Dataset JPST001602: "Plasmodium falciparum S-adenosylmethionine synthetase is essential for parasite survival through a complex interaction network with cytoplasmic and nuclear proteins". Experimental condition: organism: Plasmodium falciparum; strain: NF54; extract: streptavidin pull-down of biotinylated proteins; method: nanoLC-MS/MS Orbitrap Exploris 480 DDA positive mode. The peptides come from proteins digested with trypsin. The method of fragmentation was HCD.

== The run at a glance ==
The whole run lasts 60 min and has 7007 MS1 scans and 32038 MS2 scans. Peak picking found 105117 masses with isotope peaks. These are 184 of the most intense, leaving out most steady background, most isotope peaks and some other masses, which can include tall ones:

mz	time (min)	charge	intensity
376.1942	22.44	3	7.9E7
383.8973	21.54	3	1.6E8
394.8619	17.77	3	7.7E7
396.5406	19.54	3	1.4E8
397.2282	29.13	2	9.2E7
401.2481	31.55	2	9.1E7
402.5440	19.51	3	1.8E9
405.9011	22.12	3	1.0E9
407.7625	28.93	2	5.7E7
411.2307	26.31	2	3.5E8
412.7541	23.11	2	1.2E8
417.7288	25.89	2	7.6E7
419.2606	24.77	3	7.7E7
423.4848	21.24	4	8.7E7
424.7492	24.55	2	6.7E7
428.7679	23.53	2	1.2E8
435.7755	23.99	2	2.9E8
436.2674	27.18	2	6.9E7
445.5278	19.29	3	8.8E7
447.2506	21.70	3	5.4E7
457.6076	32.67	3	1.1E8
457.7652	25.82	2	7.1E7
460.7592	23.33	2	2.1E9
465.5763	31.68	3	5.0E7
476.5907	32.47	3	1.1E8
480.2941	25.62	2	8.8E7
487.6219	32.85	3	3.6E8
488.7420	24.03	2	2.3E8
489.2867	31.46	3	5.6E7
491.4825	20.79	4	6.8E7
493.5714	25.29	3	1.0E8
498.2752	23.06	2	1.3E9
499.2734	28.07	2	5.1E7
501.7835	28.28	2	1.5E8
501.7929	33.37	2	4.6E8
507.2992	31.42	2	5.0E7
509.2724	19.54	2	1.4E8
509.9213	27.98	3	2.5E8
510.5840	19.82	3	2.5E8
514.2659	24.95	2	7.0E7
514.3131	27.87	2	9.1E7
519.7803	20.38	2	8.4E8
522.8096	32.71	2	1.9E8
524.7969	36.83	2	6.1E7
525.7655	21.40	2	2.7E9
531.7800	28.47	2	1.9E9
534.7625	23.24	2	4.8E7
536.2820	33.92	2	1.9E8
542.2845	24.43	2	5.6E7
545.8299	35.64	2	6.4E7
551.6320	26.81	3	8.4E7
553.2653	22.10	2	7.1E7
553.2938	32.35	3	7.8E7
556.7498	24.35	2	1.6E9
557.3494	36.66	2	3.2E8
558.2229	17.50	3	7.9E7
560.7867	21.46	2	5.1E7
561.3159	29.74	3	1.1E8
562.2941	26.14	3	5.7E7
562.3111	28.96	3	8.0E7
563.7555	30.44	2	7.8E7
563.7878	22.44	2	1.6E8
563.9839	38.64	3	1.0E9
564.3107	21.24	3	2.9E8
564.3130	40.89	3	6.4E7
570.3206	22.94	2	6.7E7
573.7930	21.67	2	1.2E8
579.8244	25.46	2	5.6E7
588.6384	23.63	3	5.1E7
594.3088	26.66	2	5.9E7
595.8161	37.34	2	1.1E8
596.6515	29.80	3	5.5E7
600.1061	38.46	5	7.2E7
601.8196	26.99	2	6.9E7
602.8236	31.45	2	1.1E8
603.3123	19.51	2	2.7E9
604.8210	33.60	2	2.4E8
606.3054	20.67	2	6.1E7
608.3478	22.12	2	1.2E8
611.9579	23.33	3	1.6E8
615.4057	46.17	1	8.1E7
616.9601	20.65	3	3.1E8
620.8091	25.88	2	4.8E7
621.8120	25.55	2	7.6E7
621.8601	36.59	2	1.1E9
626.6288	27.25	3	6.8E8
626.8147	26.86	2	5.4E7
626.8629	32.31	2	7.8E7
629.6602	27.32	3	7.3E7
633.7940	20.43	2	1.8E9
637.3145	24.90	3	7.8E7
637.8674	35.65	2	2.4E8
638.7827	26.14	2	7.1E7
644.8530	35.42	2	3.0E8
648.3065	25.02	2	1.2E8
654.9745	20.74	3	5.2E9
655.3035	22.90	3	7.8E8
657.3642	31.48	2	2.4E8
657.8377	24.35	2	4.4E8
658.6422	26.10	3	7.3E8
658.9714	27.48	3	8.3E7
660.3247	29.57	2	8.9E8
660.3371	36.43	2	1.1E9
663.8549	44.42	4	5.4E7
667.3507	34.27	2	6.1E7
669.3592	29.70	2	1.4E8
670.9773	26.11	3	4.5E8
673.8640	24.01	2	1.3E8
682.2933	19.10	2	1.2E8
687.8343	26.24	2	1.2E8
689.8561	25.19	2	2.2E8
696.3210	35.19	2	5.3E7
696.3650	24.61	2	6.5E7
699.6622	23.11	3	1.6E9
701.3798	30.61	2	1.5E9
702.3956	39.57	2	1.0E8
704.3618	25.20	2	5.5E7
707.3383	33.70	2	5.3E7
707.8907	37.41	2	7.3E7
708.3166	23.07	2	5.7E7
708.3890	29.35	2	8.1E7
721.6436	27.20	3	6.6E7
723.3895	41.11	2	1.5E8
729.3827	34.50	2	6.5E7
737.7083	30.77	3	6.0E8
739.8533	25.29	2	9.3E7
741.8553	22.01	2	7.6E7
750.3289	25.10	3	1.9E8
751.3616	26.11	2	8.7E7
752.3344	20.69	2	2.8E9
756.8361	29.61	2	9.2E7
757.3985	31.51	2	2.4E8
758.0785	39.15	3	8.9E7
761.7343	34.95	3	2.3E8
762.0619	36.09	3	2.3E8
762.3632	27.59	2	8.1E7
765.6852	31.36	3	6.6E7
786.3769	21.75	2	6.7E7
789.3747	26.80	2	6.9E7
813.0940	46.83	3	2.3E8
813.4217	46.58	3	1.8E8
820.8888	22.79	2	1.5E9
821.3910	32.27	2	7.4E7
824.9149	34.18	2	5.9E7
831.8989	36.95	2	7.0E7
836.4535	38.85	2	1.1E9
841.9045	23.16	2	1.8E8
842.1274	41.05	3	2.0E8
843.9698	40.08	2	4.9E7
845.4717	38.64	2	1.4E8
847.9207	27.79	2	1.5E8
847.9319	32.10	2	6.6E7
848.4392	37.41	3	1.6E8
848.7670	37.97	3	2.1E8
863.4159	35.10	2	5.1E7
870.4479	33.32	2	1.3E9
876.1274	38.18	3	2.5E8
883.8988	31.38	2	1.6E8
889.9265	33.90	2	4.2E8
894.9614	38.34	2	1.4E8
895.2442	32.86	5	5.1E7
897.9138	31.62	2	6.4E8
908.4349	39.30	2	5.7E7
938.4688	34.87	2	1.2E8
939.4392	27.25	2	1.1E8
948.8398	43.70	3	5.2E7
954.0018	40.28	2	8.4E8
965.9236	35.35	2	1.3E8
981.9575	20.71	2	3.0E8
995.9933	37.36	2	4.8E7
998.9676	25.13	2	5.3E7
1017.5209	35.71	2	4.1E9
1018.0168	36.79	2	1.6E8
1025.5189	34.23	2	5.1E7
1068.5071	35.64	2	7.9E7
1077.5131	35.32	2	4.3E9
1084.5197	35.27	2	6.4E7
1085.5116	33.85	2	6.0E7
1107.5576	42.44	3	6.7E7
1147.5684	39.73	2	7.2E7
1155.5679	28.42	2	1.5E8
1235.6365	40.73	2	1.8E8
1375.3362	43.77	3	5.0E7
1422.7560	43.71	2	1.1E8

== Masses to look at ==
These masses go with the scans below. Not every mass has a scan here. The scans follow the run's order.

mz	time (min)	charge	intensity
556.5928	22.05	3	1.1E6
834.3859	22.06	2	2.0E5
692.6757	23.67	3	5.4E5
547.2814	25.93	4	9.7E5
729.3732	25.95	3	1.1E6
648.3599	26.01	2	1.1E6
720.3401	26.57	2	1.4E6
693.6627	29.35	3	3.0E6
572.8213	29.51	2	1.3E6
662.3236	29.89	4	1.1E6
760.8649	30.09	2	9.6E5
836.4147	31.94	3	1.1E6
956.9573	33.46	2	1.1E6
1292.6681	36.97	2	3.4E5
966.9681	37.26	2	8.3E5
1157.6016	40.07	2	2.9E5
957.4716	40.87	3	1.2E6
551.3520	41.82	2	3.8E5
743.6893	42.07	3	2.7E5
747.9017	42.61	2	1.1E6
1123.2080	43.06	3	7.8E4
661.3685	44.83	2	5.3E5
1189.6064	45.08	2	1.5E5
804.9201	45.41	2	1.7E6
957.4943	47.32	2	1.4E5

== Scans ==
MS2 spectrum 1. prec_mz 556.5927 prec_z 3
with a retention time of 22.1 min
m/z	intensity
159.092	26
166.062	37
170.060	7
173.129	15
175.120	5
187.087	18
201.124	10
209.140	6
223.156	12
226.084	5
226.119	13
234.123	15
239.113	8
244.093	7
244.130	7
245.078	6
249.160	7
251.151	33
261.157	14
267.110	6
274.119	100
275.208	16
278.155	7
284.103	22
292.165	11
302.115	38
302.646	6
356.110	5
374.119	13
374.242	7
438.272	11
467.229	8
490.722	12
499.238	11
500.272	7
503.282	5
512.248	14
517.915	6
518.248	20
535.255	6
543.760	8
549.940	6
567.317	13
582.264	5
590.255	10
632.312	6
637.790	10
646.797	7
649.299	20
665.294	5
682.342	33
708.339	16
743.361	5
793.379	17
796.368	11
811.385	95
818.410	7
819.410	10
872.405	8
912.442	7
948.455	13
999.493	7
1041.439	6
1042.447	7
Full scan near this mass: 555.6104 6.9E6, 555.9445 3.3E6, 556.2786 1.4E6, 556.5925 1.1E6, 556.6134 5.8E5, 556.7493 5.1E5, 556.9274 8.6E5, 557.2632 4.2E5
Best candidate: KEELENEFNEQMK
Probability correct: 90%
Fragment assignments: y2 +MK 278.155 | y4 +EQ 535.255 | y5 +N 649.299 | y6 +F 796.368 | b4 500.272 | b6 +EN 743.361 | b7 +E 872.405

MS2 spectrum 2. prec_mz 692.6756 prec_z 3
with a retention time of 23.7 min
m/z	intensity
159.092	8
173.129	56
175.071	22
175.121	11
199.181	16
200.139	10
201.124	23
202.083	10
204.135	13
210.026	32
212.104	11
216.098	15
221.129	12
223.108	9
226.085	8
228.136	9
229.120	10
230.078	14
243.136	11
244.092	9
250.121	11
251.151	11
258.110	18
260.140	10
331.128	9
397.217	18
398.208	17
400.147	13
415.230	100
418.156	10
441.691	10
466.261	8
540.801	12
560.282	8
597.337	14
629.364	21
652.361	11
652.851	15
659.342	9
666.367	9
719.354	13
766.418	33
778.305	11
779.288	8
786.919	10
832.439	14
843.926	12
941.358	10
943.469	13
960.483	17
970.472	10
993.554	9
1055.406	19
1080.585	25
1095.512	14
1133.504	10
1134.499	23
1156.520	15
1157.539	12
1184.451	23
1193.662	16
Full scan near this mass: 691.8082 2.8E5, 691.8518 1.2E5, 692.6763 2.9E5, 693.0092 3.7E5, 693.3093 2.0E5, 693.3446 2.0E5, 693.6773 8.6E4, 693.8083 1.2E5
Best candidate: SSTNDSYQLSNIHTIPNGK
Probability correct: 99%
Fragment assignments: y2 +GK 204.135 | y4 +PN 415.230 | y6 +TI 629.364 | y7 +H 766.418 | y9 +NI 993.554 | y10 +S 1080.585 | y10^2+ 540.801 | y11 +L 1193.662 | y11^2+ 597.337 | y15^2+ 843.926 | b2 +SS 175.071 | y4-18 397.217 | y4-17 398.208 | y12-18^2+ 652.361 | y12-17^2+ 652.851 | b3-18 258.110 | int TND 331.128 | int STND 418.156

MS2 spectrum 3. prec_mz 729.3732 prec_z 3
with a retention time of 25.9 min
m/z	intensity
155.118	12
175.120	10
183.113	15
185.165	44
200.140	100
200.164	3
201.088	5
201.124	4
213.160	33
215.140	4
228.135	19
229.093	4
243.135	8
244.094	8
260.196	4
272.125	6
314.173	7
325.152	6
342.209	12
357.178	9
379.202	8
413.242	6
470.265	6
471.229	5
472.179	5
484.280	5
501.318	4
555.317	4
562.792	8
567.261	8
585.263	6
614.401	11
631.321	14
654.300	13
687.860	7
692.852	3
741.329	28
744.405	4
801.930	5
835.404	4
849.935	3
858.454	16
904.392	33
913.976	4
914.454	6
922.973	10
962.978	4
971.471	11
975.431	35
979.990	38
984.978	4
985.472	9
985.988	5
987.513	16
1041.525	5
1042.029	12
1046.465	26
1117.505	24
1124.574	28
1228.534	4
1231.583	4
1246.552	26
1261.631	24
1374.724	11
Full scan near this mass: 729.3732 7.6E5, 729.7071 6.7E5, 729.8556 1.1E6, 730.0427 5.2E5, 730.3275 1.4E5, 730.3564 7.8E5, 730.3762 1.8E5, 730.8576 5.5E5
Best candidate: NINENNIIHHEEDINVIR
Probability correct: 99%
Fragment assignments: y1 +R 175.120 | y4 +NVI 501.318 | y5 +I 614.401 | y8 +EED 987.513 | y9 +H 1124.574 | y9^2+ 562.792 | y10 +H 1261.631 | y10^2+ 631.321 | y11 +I 1374.724 | y11^2+ 687.860 | y12^2+ +I 744.405 | y15^2+ +ENN 922.973 | y16^2+ +N 979.990 | b2 +NI 228.135 | b5 +NEN 585.263 | y14-17^2+ 849.935 | y15-18^2+ 913.976 | y15-17^2+ 914.454 | y16-17^2+ 971.471 | b3-17 325.152 | b5-18 567.261 | a2 200.140 | int NN 229.093 | int NE 244.094 | int INE 357.178 | int NENN 472.179
Likely co-fragmented peptide: VLEAAAYSSGMTMK, charge 2, m/z 729.85; its peaks: b2 213.160 | y3 379.202 | b4 413.242 | b5 484.280 | b6 555.317 | y6 654.300 | y7 741.329 | y8 904.392 | y9 975.431 | y10 1046.465 | y11 1117.505 | y12 1246.552

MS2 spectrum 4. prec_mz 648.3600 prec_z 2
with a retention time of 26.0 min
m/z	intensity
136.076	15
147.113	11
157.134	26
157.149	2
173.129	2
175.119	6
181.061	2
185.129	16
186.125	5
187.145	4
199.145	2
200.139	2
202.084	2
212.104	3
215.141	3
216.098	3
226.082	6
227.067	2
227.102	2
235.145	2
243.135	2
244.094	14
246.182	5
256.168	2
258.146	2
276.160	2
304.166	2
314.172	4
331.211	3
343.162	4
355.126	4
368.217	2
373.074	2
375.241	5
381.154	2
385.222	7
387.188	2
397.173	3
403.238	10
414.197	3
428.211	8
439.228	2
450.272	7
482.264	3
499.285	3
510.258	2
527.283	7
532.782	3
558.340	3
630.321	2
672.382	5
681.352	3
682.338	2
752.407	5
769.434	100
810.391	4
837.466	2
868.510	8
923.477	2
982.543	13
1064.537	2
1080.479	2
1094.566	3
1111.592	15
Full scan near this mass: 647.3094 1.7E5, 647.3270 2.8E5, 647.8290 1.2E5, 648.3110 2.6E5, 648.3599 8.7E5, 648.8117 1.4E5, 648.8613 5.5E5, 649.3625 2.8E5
Best candidate: AIENVPNLNGVR
Probability correct: 99%
Fragment assignments: y1 +R 175.119 | y3 +GV 331.211 | y5 +LN 558.340 | y6 +N 672.382 | y7 +P 769.434 | y7^2+ 385.222 | y8 +V 868.510 | y9 +N 982.543 | y10 +E 1111.592 | b2 +AI 185.129 | b3 +E 314.172 | b4 +N 428.211 | b5 +V 527.283 | y7-17 752.407 | y10-17 1094.566 | b5-17 510.258 | a2 157.134 | a5 499.285 | int PN 212.104 | int IE-28 215.141 | int EN-28 216.098 | int EN-18 226.082 | int IE 243.135 | int EN 244.094 | int ENV 343.162 | int PNLN 439.228

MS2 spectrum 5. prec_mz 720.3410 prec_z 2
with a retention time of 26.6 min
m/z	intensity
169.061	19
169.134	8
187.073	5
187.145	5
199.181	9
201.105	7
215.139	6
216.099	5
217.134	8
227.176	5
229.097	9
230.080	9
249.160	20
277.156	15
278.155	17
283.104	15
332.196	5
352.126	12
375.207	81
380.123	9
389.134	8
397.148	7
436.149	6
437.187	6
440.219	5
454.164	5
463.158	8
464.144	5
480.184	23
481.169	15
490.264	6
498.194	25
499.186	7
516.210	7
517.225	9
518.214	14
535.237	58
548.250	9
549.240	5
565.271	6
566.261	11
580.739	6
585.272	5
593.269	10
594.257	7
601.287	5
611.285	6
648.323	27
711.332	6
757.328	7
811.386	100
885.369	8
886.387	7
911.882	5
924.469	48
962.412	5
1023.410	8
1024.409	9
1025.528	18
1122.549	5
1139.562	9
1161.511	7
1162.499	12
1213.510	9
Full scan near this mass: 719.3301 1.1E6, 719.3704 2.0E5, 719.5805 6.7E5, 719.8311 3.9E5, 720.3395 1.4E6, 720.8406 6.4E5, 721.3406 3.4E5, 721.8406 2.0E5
Best candidate: EGNNTIYIC[Carbamidomethyl]PMK
Probability correct: 99%
Fragment assignments: y2 +MK 278.155 | y3 +P 375.207 | y4 +C[Carbamidomethyl] 535.237 | y5 +I 648.323 | y6 +Y 811.386 | y7 +I 924.469 | y8 +T 1025.528 | y9 +N 1139.562 | b2 +EG 187.073 | b5 +NNT 516.210 | y4-18 517.225 | y4-17 518.214 | y9-17 1122.549 | b2-18 169.061 | b3-18 283.104 | b4-18 397.148 | b5-18 498.194 | b5-17 499.186 | b6-18 611.285 | parent-18^2+ 711.332 | int TI-28 187.145 | int TI 215.139 | int NT 216.099 | int IY-28 249.160 | int IY 277.156 | int C[Carbamidomethyl]PM 389.134 | int YIC[Carbamidomethyl] 437.187

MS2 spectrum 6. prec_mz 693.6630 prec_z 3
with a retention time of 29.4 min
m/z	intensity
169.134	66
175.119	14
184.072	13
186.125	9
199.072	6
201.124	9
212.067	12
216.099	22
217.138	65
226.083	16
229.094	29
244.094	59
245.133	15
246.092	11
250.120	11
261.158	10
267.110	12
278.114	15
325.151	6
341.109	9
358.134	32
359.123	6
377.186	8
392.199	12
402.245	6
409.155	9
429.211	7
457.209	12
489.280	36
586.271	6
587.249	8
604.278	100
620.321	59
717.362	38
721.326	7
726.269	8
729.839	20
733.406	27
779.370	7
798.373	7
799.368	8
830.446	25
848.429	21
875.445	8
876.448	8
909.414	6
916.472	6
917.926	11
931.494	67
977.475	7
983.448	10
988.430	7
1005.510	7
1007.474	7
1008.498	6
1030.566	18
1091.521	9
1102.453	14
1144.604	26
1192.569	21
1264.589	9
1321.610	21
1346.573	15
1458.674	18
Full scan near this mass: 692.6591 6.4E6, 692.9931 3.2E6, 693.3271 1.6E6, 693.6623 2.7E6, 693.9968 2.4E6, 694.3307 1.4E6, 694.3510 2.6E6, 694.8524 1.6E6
Best candidate: IMNYVHETNEDIMSNLR
Probability correct: 99%
Fragment assignments: y1 +R 175.119 | y3 +NL 402.245 | y4 +S 489.280 | y5 +M 620.321 | y6 +I 733.406 | y7 +D 848.429 | y8 +E 977.475 | y9 +N 1091.521 | y10 +T 1192.569 | y11 +E 1321.610 | y12 +H 1458.674 | y12^2+ 729.839 | y13^2+ +V 779.370 | y15^2+ +NY 917.926 | y16^2+ +M 983.448 | b2 +IM 245.133 | b11 1346.573 | y15-17^2+ 909.414 | b5-17 604.278 | b12-18^2+ 721.326 | a2 217.138 | int TN 216.099 | int NE-18 226.083 | int NE 244.094 | int MN 246.092 | int NY-28 250.120 | int HE 267.110 | int NY 278.114 | int NED-18 341.109 | int NED 359.123 | int NYV 377.186 | int MNY 409.155

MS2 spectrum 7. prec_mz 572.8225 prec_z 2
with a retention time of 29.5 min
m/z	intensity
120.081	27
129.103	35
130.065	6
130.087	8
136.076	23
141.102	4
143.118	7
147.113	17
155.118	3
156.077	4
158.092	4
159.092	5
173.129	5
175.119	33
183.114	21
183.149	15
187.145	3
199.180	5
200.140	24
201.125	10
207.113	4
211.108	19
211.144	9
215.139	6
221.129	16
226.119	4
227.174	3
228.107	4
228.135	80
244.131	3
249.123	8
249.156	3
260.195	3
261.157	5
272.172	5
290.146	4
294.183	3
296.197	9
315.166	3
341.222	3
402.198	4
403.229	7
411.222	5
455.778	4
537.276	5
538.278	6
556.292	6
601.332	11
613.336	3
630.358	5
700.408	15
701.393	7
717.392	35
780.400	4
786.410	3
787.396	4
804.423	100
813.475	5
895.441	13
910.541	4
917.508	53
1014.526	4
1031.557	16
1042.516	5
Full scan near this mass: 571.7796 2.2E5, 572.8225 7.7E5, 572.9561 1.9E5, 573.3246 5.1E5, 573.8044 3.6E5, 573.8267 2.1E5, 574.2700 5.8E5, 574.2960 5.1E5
Best candidate: LNISSNLLDR
Probability correct: 99%
Fragment assignments: y1 +R 175.119 | y2 +D 290.146 | y3 +L 403.229 | y5 +NL 630.358 | y6 +S 717.392 | y7 +S 804.423 | y8 +I 917.508 | y9 +N 1031.557 | b2 +LN 228.135 | b3 +I 341.222 | y1-17 158.092 | y5-17 613.336 | y7-18 786.410 | y7-17 787.396 | y9-17 1014.526 | b2-17 211.108 | b4-17 411.222 | a2 200.140 | int IS-28 173.129 | int IS-18 183.114 | int LL-28 199.180 | int IS 201.125 | int LL 227.174 | int NIS 315.166 | int NISS 402.198

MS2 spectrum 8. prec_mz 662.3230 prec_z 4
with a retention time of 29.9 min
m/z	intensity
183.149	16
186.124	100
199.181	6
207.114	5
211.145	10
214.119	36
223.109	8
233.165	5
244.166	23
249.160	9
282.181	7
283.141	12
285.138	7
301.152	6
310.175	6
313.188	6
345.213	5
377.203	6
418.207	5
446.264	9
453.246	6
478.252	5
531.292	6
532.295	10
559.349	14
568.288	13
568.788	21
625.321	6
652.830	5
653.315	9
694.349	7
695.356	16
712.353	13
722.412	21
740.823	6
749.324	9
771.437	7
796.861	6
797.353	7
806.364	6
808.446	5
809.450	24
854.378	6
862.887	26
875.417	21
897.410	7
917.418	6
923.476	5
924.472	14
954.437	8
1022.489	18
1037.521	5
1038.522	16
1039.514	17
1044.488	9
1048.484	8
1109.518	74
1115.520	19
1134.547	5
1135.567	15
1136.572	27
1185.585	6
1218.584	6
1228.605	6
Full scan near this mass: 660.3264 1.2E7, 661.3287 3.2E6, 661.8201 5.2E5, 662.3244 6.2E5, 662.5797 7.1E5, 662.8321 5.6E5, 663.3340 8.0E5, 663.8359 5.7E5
Best candidate: TTIHSFDDNNNHTINISYLTTPK
Probability correct: 90%
Fragment assignments: y2 +PK 244.166 | y3 +T 345.213 | y4 +T 446.264 | y5 +L 559.349 | y6 +Y 722.412 | y7 +S 809.450 | b4 453.246 | b8 917.418 | b13^2+ 749.324 | b15^2+ +IN 862.887 | b18^2+ +ISY 1044.488 | b13-17^2+ 740.823 | b14-18^2+ 796.861 | b14-17^2+ 797.353 | b15-17^2+ 854.378 | b17-17^2+ 954.437

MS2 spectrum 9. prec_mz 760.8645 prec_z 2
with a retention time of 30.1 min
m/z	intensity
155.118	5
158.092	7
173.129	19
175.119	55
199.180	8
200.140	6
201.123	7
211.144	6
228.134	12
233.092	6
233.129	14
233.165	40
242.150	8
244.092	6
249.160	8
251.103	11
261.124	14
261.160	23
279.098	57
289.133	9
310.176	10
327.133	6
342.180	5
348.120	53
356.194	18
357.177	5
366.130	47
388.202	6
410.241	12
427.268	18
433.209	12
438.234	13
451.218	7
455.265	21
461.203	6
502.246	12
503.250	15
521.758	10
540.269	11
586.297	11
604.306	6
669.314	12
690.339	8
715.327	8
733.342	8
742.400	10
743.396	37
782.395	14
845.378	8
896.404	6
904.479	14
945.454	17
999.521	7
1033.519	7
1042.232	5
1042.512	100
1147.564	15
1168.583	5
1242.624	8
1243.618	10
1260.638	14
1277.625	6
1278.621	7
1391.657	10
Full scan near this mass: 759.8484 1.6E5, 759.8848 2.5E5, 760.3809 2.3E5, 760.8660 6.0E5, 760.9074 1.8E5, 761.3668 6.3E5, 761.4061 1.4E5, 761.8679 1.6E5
Best candidate: YDSIPYIETEYK
Probability correct: 99%
Fragment assignments: y2 +YK 310.176 | y4 +TE 540.269 | y5 +E 669.314 | y6 +I 782.395 | y7 +Y 945.454 | y8 +P 1042.512 | y8^2+ 521.758 | y10 +SI 1242.624 | b2 +YD 279.098 | b3 +S 366.130 | b3-18 348.120 | b4-18 461.203 | a2 251.103 | int PYIE 503.250 | int PYIETE 733.342 | y10 isotope 1243.618
Likely co-fragmented peptide: FIINETIDNSNIK, charge 2, m/z 760.91; its peaks: b2 261.160 | y6 690.339 | y8 904.479 | y9 1033.519 | b10 1147.564 | y11 1260.638

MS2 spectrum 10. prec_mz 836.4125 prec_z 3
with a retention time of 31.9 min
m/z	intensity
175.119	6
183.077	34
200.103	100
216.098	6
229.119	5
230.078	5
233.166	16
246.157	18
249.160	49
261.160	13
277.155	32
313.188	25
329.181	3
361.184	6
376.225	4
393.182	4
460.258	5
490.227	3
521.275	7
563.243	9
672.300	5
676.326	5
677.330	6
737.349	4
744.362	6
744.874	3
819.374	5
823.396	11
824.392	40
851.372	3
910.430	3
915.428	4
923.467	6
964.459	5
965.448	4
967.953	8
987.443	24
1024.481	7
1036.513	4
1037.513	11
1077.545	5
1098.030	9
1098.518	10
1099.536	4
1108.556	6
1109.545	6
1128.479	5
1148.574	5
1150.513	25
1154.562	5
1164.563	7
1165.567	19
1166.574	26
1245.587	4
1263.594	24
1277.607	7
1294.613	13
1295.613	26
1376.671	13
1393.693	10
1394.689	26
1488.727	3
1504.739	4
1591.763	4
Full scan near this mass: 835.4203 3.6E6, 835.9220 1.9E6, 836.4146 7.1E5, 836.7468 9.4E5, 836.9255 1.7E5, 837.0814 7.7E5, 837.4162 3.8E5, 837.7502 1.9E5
Best candidate: AQIFIDNNSQILYYSTDKDMK
Probability correct: 99%
Fragment assignments: y3 +DMK 393.182 | y4 +K 521.275 | y6 +TD 737.349 | y7 +S 824.392 | y8 +Y 987.443 | y9 +Y 1150.513 | y10 +L 1263.594 | y11 +I 1376.671 | y12 +Q 1504.739 | y13 +S 1591.763 | y15^2+ +NN 910.430 | y16^2+ +D 967.953 | y17^2+ +I 1024.481 | y18^2+ +F 1098.030 | y19^2+ +I 1154.562 | b2 +AQ 200.103 | b3 +I 313.188 | b4 +F 460.258 | y10-18 1245.587 | y12-17^2+ 744.362 | b2-17 183.077 | int SQ 216.098 | int ID 229.119 | int DN 230.078 | int IF-28 233.166 | int IF 261.160 | int SQI 329.181 | int FIDN 490.227
Likely co-fragmented peptide: YIVEGANVFISDDAR, charge 2, m/z 834.92; its peaks: y1 175.119 | y2 246.157 | b2 277.155 | y3 361.184 | b3 376.225 | y5 563.243 | y6 676.326 | y7 823.396 | y9 1036.513 | y11 1164.563

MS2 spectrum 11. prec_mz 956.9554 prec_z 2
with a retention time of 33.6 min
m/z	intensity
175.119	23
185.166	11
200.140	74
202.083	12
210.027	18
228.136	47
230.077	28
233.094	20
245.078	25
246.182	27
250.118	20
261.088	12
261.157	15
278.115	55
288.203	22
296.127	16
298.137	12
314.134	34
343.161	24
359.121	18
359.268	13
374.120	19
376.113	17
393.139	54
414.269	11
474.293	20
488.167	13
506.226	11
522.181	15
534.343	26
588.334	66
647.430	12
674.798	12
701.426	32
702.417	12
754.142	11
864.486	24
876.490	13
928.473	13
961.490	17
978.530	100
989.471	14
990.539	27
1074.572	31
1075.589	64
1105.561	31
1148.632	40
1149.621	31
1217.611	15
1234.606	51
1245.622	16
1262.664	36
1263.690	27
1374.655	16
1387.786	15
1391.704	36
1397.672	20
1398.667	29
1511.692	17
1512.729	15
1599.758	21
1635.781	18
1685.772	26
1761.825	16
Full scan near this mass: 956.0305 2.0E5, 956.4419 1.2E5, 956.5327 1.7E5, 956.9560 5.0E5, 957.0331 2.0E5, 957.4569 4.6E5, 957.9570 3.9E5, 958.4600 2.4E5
Best candidate: YNDEENGINYINDIVK
Probability correct: 99%
Fragment assignments: y2 +VK 246.182 | y3 +I 359.268 | y4 +D 474.293 | y5 +N 588.334 | y6 +I 701.426 | y7 +Y 864.486 | y8 +N 978.530 | y10 +GI 1148.632 | y11 +N 1262.664 | y12 +E 1391.704 | y14 +DE 1635.781 | b2 +YN 278.115 | b3 +D 393.139 | b4 +E 522.181 | y8-17 961.490 | y9-17 1074.572 | b2-17 261.088 | b3-17 376.113 | a2 250.118 | int IND 343.161 | int NDE 359.121 | int DEE 374.120 | int YIND 506.226

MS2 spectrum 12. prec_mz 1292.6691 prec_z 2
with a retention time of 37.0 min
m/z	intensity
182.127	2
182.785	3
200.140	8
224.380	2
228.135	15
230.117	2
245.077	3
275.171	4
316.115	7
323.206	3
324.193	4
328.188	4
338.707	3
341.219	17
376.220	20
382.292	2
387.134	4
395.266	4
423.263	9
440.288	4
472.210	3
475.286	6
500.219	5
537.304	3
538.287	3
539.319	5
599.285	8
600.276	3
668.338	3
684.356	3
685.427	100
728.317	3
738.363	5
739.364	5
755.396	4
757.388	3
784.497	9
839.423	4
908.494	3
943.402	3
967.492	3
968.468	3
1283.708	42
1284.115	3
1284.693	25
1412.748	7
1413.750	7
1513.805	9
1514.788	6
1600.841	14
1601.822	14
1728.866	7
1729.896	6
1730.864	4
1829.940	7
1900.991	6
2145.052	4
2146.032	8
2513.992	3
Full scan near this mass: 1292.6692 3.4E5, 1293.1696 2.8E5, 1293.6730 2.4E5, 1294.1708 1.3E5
Best candidate: QVLVDEATQSTEPEC[Carbamidomethyl]LVPLVTGAK
Probability correct: 99%
Fragment assignments: y3 +GAK 275.171 | y4 +T 376.220 | y5 +V 475.286 | y7 +PL 685.427 | y8 +V 784.497 | y12 1283.708 | y13 +E 1412.748 | y14 +T 1513.805 | y15 +S 1600.841 | y16 +Q 1728.866 | y17 +T 1829.940 | y18 +A 1900.991 | y20 +DE 2145.052 | b2 +QV 228.135 | b3 +L 341.219 | b4 +V 440.288 | b6 +DE 684.356 | b7 +A 755.396 | b3-18 323.206 | b3-17 324.193 | b4-17 423.263 | b5-18 537.304 | b5-17 538.287 | b7-17 738.363 | b8-17 839.423 | a2 200.140 | int DE 245.077 | int DEA 316.115 | int LVD 328.188 | int PEC[Carbamidomethyl] 387.134 | int PEC[Carbamidomethyl]L 500.219 | int PLVTGA 539.319 | int PEC[Carbamidomethyl]LV 599.285 | y13 isotope 1413.750

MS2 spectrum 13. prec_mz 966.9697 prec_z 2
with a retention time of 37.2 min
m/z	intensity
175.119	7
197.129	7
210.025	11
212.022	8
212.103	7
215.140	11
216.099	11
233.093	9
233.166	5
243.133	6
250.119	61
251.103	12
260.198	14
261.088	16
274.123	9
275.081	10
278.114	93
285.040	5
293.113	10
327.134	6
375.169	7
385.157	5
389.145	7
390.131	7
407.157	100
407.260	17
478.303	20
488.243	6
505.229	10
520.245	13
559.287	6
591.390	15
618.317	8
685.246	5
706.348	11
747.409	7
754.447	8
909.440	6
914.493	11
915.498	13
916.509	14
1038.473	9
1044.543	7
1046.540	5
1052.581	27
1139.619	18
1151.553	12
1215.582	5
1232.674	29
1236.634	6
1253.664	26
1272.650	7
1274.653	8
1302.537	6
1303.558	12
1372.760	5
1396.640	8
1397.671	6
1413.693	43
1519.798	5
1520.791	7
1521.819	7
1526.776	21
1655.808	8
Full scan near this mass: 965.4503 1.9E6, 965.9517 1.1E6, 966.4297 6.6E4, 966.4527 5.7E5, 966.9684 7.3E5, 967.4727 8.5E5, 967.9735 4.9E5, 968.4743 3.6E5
Best candidate: NYEIC[Carbamidomethyl]NSSPNYLAFLK
Probability correct: 99%
Fragment assignments: y2 +LK 260.198 | y3 +F 407.260 | y4 +A 478.303 | y5 +L 591.390 | y6 +Y 754.447 | y9 +SPN 1052.581 | y10 +S 1139.619 | y11 +N 1253.664 | y12 +C[Carbamidomethyl] 1413.693 | y13 +I 1526.776 | y14 +E 1655.808 | b2 +NY 278.114 | b3 +E 407.157 | b4 +I 520.245 | y11-17 1236.634 | y11-18^2+ 618.317 | y12-17 1396.640 | b2-17 261.088 | b3-18 389.145 | b3-17 390.131 | a2 250.119 | int PN 212.103 | int EI-28 215.140 | int EI 243.133 | int IC[Carbamidomethyl] 274.123 | int C[Carbamidomethyl]N 275.081 | int YE 293.113 | int PNY 375.169 | int PNYLA 559.287

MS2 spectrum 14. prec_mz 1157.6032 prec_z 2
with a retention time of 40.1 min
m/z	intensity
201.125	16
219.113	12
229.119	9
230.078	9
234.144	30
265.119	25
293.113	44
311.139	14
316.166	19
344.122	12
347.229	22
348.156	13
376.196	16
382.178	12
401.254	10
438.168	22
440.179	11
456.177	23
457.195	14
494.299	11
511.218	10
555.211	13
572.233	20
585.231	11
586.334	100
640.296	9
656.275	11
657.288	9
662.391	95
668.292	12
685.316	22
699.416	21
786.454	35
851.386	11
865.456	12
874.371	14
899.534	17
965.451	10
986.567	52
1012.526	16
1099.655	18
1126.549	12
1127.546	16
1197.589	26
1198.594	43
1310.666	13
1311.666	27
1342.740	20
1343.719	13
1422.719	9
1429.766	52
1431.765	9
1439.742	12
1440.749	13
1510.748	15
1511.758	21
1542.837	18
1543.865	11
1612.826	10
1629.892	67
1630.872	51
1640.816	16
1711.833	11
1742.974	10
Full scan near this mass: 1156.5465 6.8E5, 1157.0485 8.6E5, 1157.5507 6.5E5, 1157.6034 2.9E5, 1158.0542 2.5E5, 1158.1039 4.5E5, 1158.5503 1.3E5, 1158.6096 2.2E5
Best candidate: DINDNISLSNEISLSLPINSR
Probability correct: 99%
Fragment assignments: y3 +NSR 376.196 | y5 +PI 586.334 | y6 +L 699.416 | y7 +S 786.454 | y8 +L 899.534 | y9 +S 986.567 | y10 +I 1099.655 | y12 +NE 1342.740 | y13 +S 1429.766 | y15 +SL 1629.892 | y16 +I 1742.974 | b2 +DI 229.119 | b5 +NDN 572.233 | b6 +I 685.316 | b4-18 440.179 | b5-17 555.211 | b6-17 668.292 | b14-18 1510.748 | b16-17 1711.833 | a2 201.125 | int ND 230.078 | int NDN 344.122 | b14-18 isotope 1511.758
Likely co-fragmented peptide: EYYFAEAQIADFSDPAFISK, charge 2, m/z 1156.55; its peaks: y2 234.144 | b2 293.113 | y3 347.229 | b3 456.177 | y4 494.299 | y6 662.391 | b7 874.371 | y10 1126.549 | y11 1197.589 | y12 1310.666

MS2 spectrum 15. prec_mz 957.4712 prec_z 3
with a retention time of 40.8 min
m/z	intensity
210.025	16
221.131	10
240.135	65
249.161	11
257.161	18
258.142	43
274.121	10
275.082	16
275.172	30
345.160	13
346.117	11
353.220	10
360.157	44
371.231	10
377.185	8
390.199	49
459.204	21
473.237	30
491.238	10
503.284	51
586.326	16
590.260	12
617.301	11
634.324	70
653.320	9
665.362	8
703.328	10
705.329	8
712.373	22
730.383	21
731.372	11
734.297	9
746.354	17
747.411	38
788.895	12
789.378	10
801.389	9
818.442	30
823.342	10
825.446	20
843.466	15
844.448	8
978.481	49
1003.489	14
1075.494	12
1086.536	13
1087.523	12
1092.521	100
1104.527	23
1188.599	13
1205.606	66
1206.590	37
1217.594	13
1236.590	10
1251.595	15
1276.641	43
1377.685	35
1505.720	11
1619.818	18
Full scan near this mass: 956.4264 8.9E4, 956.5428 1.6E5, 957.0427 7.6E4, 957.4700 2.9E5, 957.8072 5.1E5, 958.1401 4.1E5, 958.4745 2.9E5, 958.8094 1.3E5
Best candidate: EKPDFILC[Carbamidomethyl]TFGGQTALNC[Carbamidomethyl]ALMLDQK
Probability correct: 99%
Fragment assignments: y2 +QK 275.172 | y3 +D 390.199 | y4 +L 503.284 | y5 +M 634.324 | y6 +L 747.411 | y7 +A 818.442 | y8 +C[Carbamidomethyl] 978.481 | y9 +N 1092.521 | y10 +L 1205.606 | y11 +A 1276.641 | y12 +T 1377.685 | y13 +Q 1505.720 | y15 +GG 1619.818 | b2 +EK 258.142 | b5 +PDF 617.301 | b6 +I 730.383 | b7 +L 843.466 | b8 +C[Carbamidomethyl] 1003.489 | b9 +T 1104.527 | b10 +F 1251.595 | y2-18 257.161 | y9-17 1075.494 | y10-17 1188.599 | y15-18^2+ 801.389 | b2-18 240.135 | b6-18 712.373 | b7-18 825.446 | b9-18 1086.536 | b9-17 1087.523 | b14-17^2+ 789.378 | int LC[Carbamidomethyl] 274.121 | int NC[Carbamidomethyl] 275.082 | int C[Carbamidomethyl]AL 345.160 | int NC[Carbamidomethyl]A 346.117 | int PDF 360.157 | int ALNC[Carbamidomethyl] 459.204 | int PDFI 473.237 | int PDFIL 586.326 | int PDFILC[Carbamidomethyl] 746.354

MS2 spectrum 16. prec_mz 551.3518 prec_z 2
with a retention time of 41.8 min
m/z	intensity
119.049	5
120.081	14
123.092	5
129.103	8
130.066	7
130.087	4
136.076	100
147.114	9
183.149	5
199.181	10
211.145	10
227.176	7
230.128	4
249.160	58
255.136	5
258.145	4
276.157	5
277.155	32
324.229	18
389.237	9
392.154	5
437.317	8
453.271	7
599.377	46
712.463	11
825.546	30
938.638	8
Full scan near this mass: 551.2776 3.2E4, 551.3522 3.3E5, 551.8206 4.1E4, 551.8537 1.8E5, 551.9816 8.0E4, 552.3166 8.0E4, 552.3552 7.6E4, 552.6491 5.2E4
Best candidate: YLLLPILEK
Probability correct: 99%
Fragment assignments: y1 +K 147.114 | y2 +E 276.157 | y3 +L 389.237 | y5 +PI 599.377 | y6 +L 712.463 | y7 +L 825.546 | y8 +L 938.638 | b2 +YL 277.155 | y1-18 129.103 | y1-17 130.087 | y2-18 258.145 | a2 249.160 | int LP-28 183.149 | int LL-28 199.181 | int LP 211.145 | int LL 227.176 | int LLP 324.229 | int LLLP 437.317 | int PILE 453.271 | imm Y 136.076

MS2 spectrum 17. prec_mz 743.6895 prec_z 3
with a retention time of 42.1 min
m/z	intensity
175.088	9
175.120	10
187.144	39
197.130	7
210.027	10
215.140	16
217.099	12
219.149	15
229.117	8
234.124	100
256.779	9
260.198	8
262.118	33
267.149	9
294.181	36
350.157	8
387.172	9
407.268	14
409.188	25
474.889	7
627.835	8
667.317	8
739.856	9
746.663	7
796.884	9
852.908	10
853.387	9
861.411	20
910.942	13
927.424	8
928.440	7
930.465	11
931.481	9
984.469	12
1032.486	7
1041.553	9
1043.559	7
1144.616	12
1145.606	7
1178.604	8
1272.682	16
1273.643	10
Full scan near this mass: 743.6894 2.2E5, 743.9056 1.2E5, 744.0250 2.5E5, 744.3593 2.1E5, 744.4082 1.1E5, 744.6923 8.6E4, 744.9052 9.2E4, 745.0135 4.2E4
Best candidate: NFFVENNADHINFMEIFK
Probability correct: 99%
Fragment assignments: y2 +FK 294.181 | y3 +I 407.268 | y8 1041.553 | y9 +H 1178.604 | y12^2+ +NAD 739.856 | y13^2+ +N 796.884 | y14^2+ +E 861.411 | y15^2+ +V 910.942 | y16^2+ +F 984.469 | b2 +NF 262.118 | b3 +F 409.188 | a2 234.124 | int VE 229.117

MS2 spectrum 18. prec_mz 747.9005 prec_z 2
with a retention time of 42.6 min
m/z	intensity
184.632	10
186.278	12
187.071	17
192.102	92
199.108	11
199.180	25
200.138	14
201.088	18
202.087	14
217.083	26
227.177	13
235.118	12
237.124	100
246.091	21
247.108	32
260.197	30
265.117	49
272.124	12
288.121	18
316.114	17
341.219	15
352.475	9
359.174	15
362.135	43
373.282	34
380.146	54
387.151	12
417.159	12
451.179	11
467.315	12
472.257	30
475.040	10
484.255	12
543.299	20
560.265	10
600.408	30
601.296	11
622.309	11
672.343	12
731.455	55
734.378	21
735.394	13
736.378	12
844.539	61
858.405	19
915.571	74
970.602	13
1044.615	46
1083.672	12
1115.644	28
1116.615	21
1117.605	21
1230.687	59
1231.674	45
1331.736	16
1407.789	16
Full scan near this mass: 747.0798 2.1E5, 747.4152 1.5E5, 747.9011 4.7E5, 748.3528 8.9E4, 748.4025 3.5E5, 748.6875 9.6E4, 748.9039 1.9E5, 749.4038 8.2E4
Best candidate: YTDAEALMNILIK
Probability correct: 99%
Fragment assignments: y2 +IK 260.197 | y3 +L 373.282 | y5 +NI 600.408 | y6 +M 731.455 | y7 +L 844.539 | y8 +A 915.571 | y9 +E 1044.615 | y10 +A 1115.644 | y11 +D 1230.687 | y12 +T 1331.736 | b2 +YT 265.117 | b3 +D 380.146 | b4 +A 451.179 | b2-18 247.108 | b3-18 362.135 | a2 237.124 | int DA 187.071 | int IL-28 199.180 | int AE 201.088 | int TD 217.083 | int IL 227.177 | int MN 246.091 | int AEA 272.124 | int TDA 288.121 | int DAE 316.114 | int NIL 341.219 | int LMN 359.174 | int DAEA 387.151 | int TDAE 417.159 | int LMNI 472.257

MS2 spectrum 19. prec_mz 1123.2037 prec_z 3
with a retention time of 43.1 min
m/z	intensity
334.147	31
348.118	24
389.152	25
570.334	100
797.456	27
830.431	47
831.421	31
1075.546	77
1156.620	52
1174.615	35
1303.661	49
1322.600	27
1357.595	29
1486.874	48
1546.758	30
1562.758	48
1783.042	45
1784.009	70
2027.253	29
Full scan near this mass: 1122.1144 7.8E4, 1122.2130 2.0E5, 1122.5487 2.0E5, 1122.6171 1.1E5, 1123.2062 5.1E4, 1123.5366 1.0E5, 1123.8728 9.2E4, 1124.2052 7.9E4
Best candidate: no peptide assigned

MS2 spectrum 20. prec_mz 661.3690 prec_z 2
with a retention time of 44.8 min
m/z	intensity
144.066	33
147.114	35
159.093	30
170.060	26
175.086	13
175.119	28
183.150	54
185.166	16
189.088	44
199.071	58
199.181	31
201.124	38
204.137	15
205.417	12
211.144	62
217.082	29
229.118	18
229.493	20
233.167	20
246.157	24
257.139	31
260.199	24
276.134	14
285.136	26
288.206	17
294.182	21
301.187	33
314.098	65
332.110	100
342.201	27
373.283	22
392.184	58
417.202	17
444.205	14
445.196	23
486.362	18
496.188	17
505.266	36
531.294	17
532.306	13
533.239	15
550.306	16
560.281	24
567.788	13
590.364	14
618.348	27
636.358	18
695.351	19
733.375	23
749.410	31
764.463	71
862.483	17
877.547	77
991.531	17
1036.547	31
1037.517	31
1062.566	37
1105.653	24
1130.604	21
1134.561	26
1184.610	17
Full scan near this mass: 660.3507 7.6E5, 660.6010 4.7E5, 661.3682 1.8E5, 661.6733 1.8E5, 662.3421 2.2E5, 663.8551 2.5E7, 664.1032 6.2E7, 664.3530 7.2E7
Best candidate: DTDIIYDLLLK
Probability correct: 99%
Fragment assignments: y1 +K 147.114 | y2 +L 260.199 | y3 +L 373.283 | y4 +L 486.362 | y6 +YD 764.463 | y7 +I 877.547 | y9 +DI 1105.653 | b2 +DT 217.082 | b3 +D 332.110 | b4 +I 445.196 | b2-18 199.071 | b3-18 314.098 | a2 189.088 | a4 417.202 | int DII 342.201 | int IYD 392.184 | int DIIY 505.266

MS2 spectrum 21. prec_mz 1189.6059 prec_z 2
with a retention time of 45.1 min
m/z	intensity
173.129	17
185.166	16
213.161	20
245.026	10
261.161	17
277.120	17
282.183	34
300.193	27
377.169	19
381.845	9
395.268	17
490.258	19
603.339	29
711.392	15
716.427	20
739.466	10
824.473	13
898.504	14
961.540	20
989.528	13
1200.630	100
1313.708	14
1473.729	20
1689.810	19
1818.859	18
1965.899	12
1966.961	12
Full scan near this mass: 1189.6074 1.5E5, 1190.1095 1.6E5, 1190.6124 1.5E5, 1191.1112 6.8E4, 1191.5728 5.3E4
Best candidate: LVSIFESEC[Carbamidomethyl]IPNSWILLDDK
Probability correct: 99%
Fragment assignments: y3 +DDK 377.169 | y4 +L 490.258 | y5 +L 603.339 | y6 +I 716.427 | y8 +SW 989.528 | y10 +PN 1200.630 | y11 +I 1313.708 | y12 +C[Carbamidomethyl] 1473.729 | y14 +SE 1689.810 | y15 +E 1818.859 | y16 +F 1965.899 | b2 +LV 213.161 | b3 +S 300.193 | b3-18 282.183 | b4-18 395.268 | a2 185.166 | int IF 261.161 | int FE 277.120

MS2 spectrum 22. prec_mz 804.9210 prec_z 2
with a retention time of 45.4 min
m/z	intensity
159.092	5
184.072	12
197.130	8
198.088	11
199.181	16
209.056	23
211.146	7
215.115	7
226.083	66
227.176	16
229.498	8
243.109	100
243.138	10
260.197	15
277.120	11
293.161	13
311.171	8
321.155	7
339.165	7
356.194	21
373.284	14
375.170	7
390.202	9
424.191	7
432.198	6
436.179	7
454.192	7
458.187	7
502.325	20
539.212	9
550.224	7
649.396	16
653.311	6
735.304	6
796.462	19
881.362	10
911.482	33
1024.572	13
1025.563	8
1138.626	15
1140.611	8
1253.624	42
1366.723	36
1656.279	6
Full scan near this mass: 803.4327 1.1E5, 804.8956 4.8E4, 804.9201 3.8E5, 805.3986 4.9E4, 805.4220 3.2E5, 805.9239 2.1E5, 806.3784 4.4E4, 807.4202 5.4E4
Best candidate: NQLDNLDFFELLK
Probability correct: 99%
Fragment assignments: y2 +LK 260.197 | y3 +L 373.284 | y4 +E 502.325 | y5 +F 649.396 | y6 +F 796.462 | y7 +D 911.482 | y8 +L 1024.572 | y9 +N 1138.626 | y10 +D 1253.624 | y11 +L 1366.723 | b2 +NQ 243.109 | b3 +L 356.194 | b2-17 226.083 | b3-17 339.165 | b4-17 454.192 | a2 215.115 | int LL-28 199.181 | int LL 227.176 | int FE 277.120 | int FEL 390.202 | int FFE 424.191 | int DNLD 458.187 | int DFFE 539.212

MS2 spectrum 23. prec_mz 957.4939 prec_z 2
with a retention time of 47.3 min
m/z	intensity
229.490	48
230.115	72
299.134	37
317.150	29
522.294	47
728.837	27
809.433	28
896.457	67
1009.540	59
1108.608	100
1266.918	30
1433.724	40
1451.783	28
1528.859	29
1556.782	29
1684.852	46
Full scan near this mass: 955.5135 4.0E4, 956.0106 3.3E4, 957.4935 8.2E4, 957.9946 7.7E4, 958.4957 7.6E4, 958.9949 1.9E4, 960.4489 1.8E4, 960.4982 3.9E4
Best candidate: TQSFQDVVLSGMVDFLK
Probability correct: 90%
Fragment assignments: y4 522.294 | y7 +GMV 809.433 | y8 +S 896.457 | y9 +L 1009.540 | y10 +V 1108.608 | y15 1684.852 | b2 +TQ 230.115 | b3 +S 317.150 | y13-17 1433.724 | b3-18 299.134

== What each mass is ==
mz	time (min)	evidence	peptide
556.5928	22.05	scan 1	KEELENEFNEQMK
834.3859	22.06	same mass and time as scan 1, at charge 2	KEELENEFNEQMK
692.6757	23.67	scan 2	SSTNDSYQLSNIHTIPNGK
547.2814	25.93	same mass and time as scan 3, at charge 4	NINENNIIHHEEDINVIR
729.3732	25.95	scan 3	NINENNIIHHEEDINVIR
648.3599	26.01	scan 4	AIENVPNLNGVR
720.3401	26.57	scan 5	EGNNTIYIC[Carbamidomethyl]PMK
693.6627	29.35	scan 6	IMNYVHETNEDIMSNLR
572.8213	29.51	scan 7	LNISSNLLDR
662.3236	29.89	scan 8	TTIHSFDDNNNHTINISYLTTPK
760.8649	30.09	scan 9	YDSIPYIETEYK
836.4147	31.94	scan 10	AQIFIDNNSQILYYSTDKDMK
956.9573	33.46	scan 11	YNDEENGINYINDIVK
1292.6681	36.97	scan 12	QVLVDEATQSTEPEC[Carbamidomethyl]LVPLVTGAK
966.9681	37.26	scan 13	NYEIC[Carbamidomethyl]NSSPNYLAFLK
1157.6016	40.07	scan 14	DINDNISLSNEISLSLPINSR
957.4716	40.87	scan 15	EKPDFILC[Carbamidomethyl]TFGGQTALNC[Carbamidomethyl]ALMLDQK
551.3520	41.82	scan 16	YLLLPILEK
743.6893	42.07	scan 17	NFFVENNADHINFMEIFK
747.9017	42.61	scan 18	YTDAEALMNILIK
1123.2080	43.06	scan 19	not assigned
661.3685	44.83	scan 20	DTDIIYDLLLK
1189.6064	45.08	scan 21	LVSIFESEC[Carbamidomethyl]IPNSWILLDDK
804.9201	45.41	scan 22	NQLDNLDFFELLK
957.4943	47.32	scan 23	TQSFQDVVLSGMVDFLK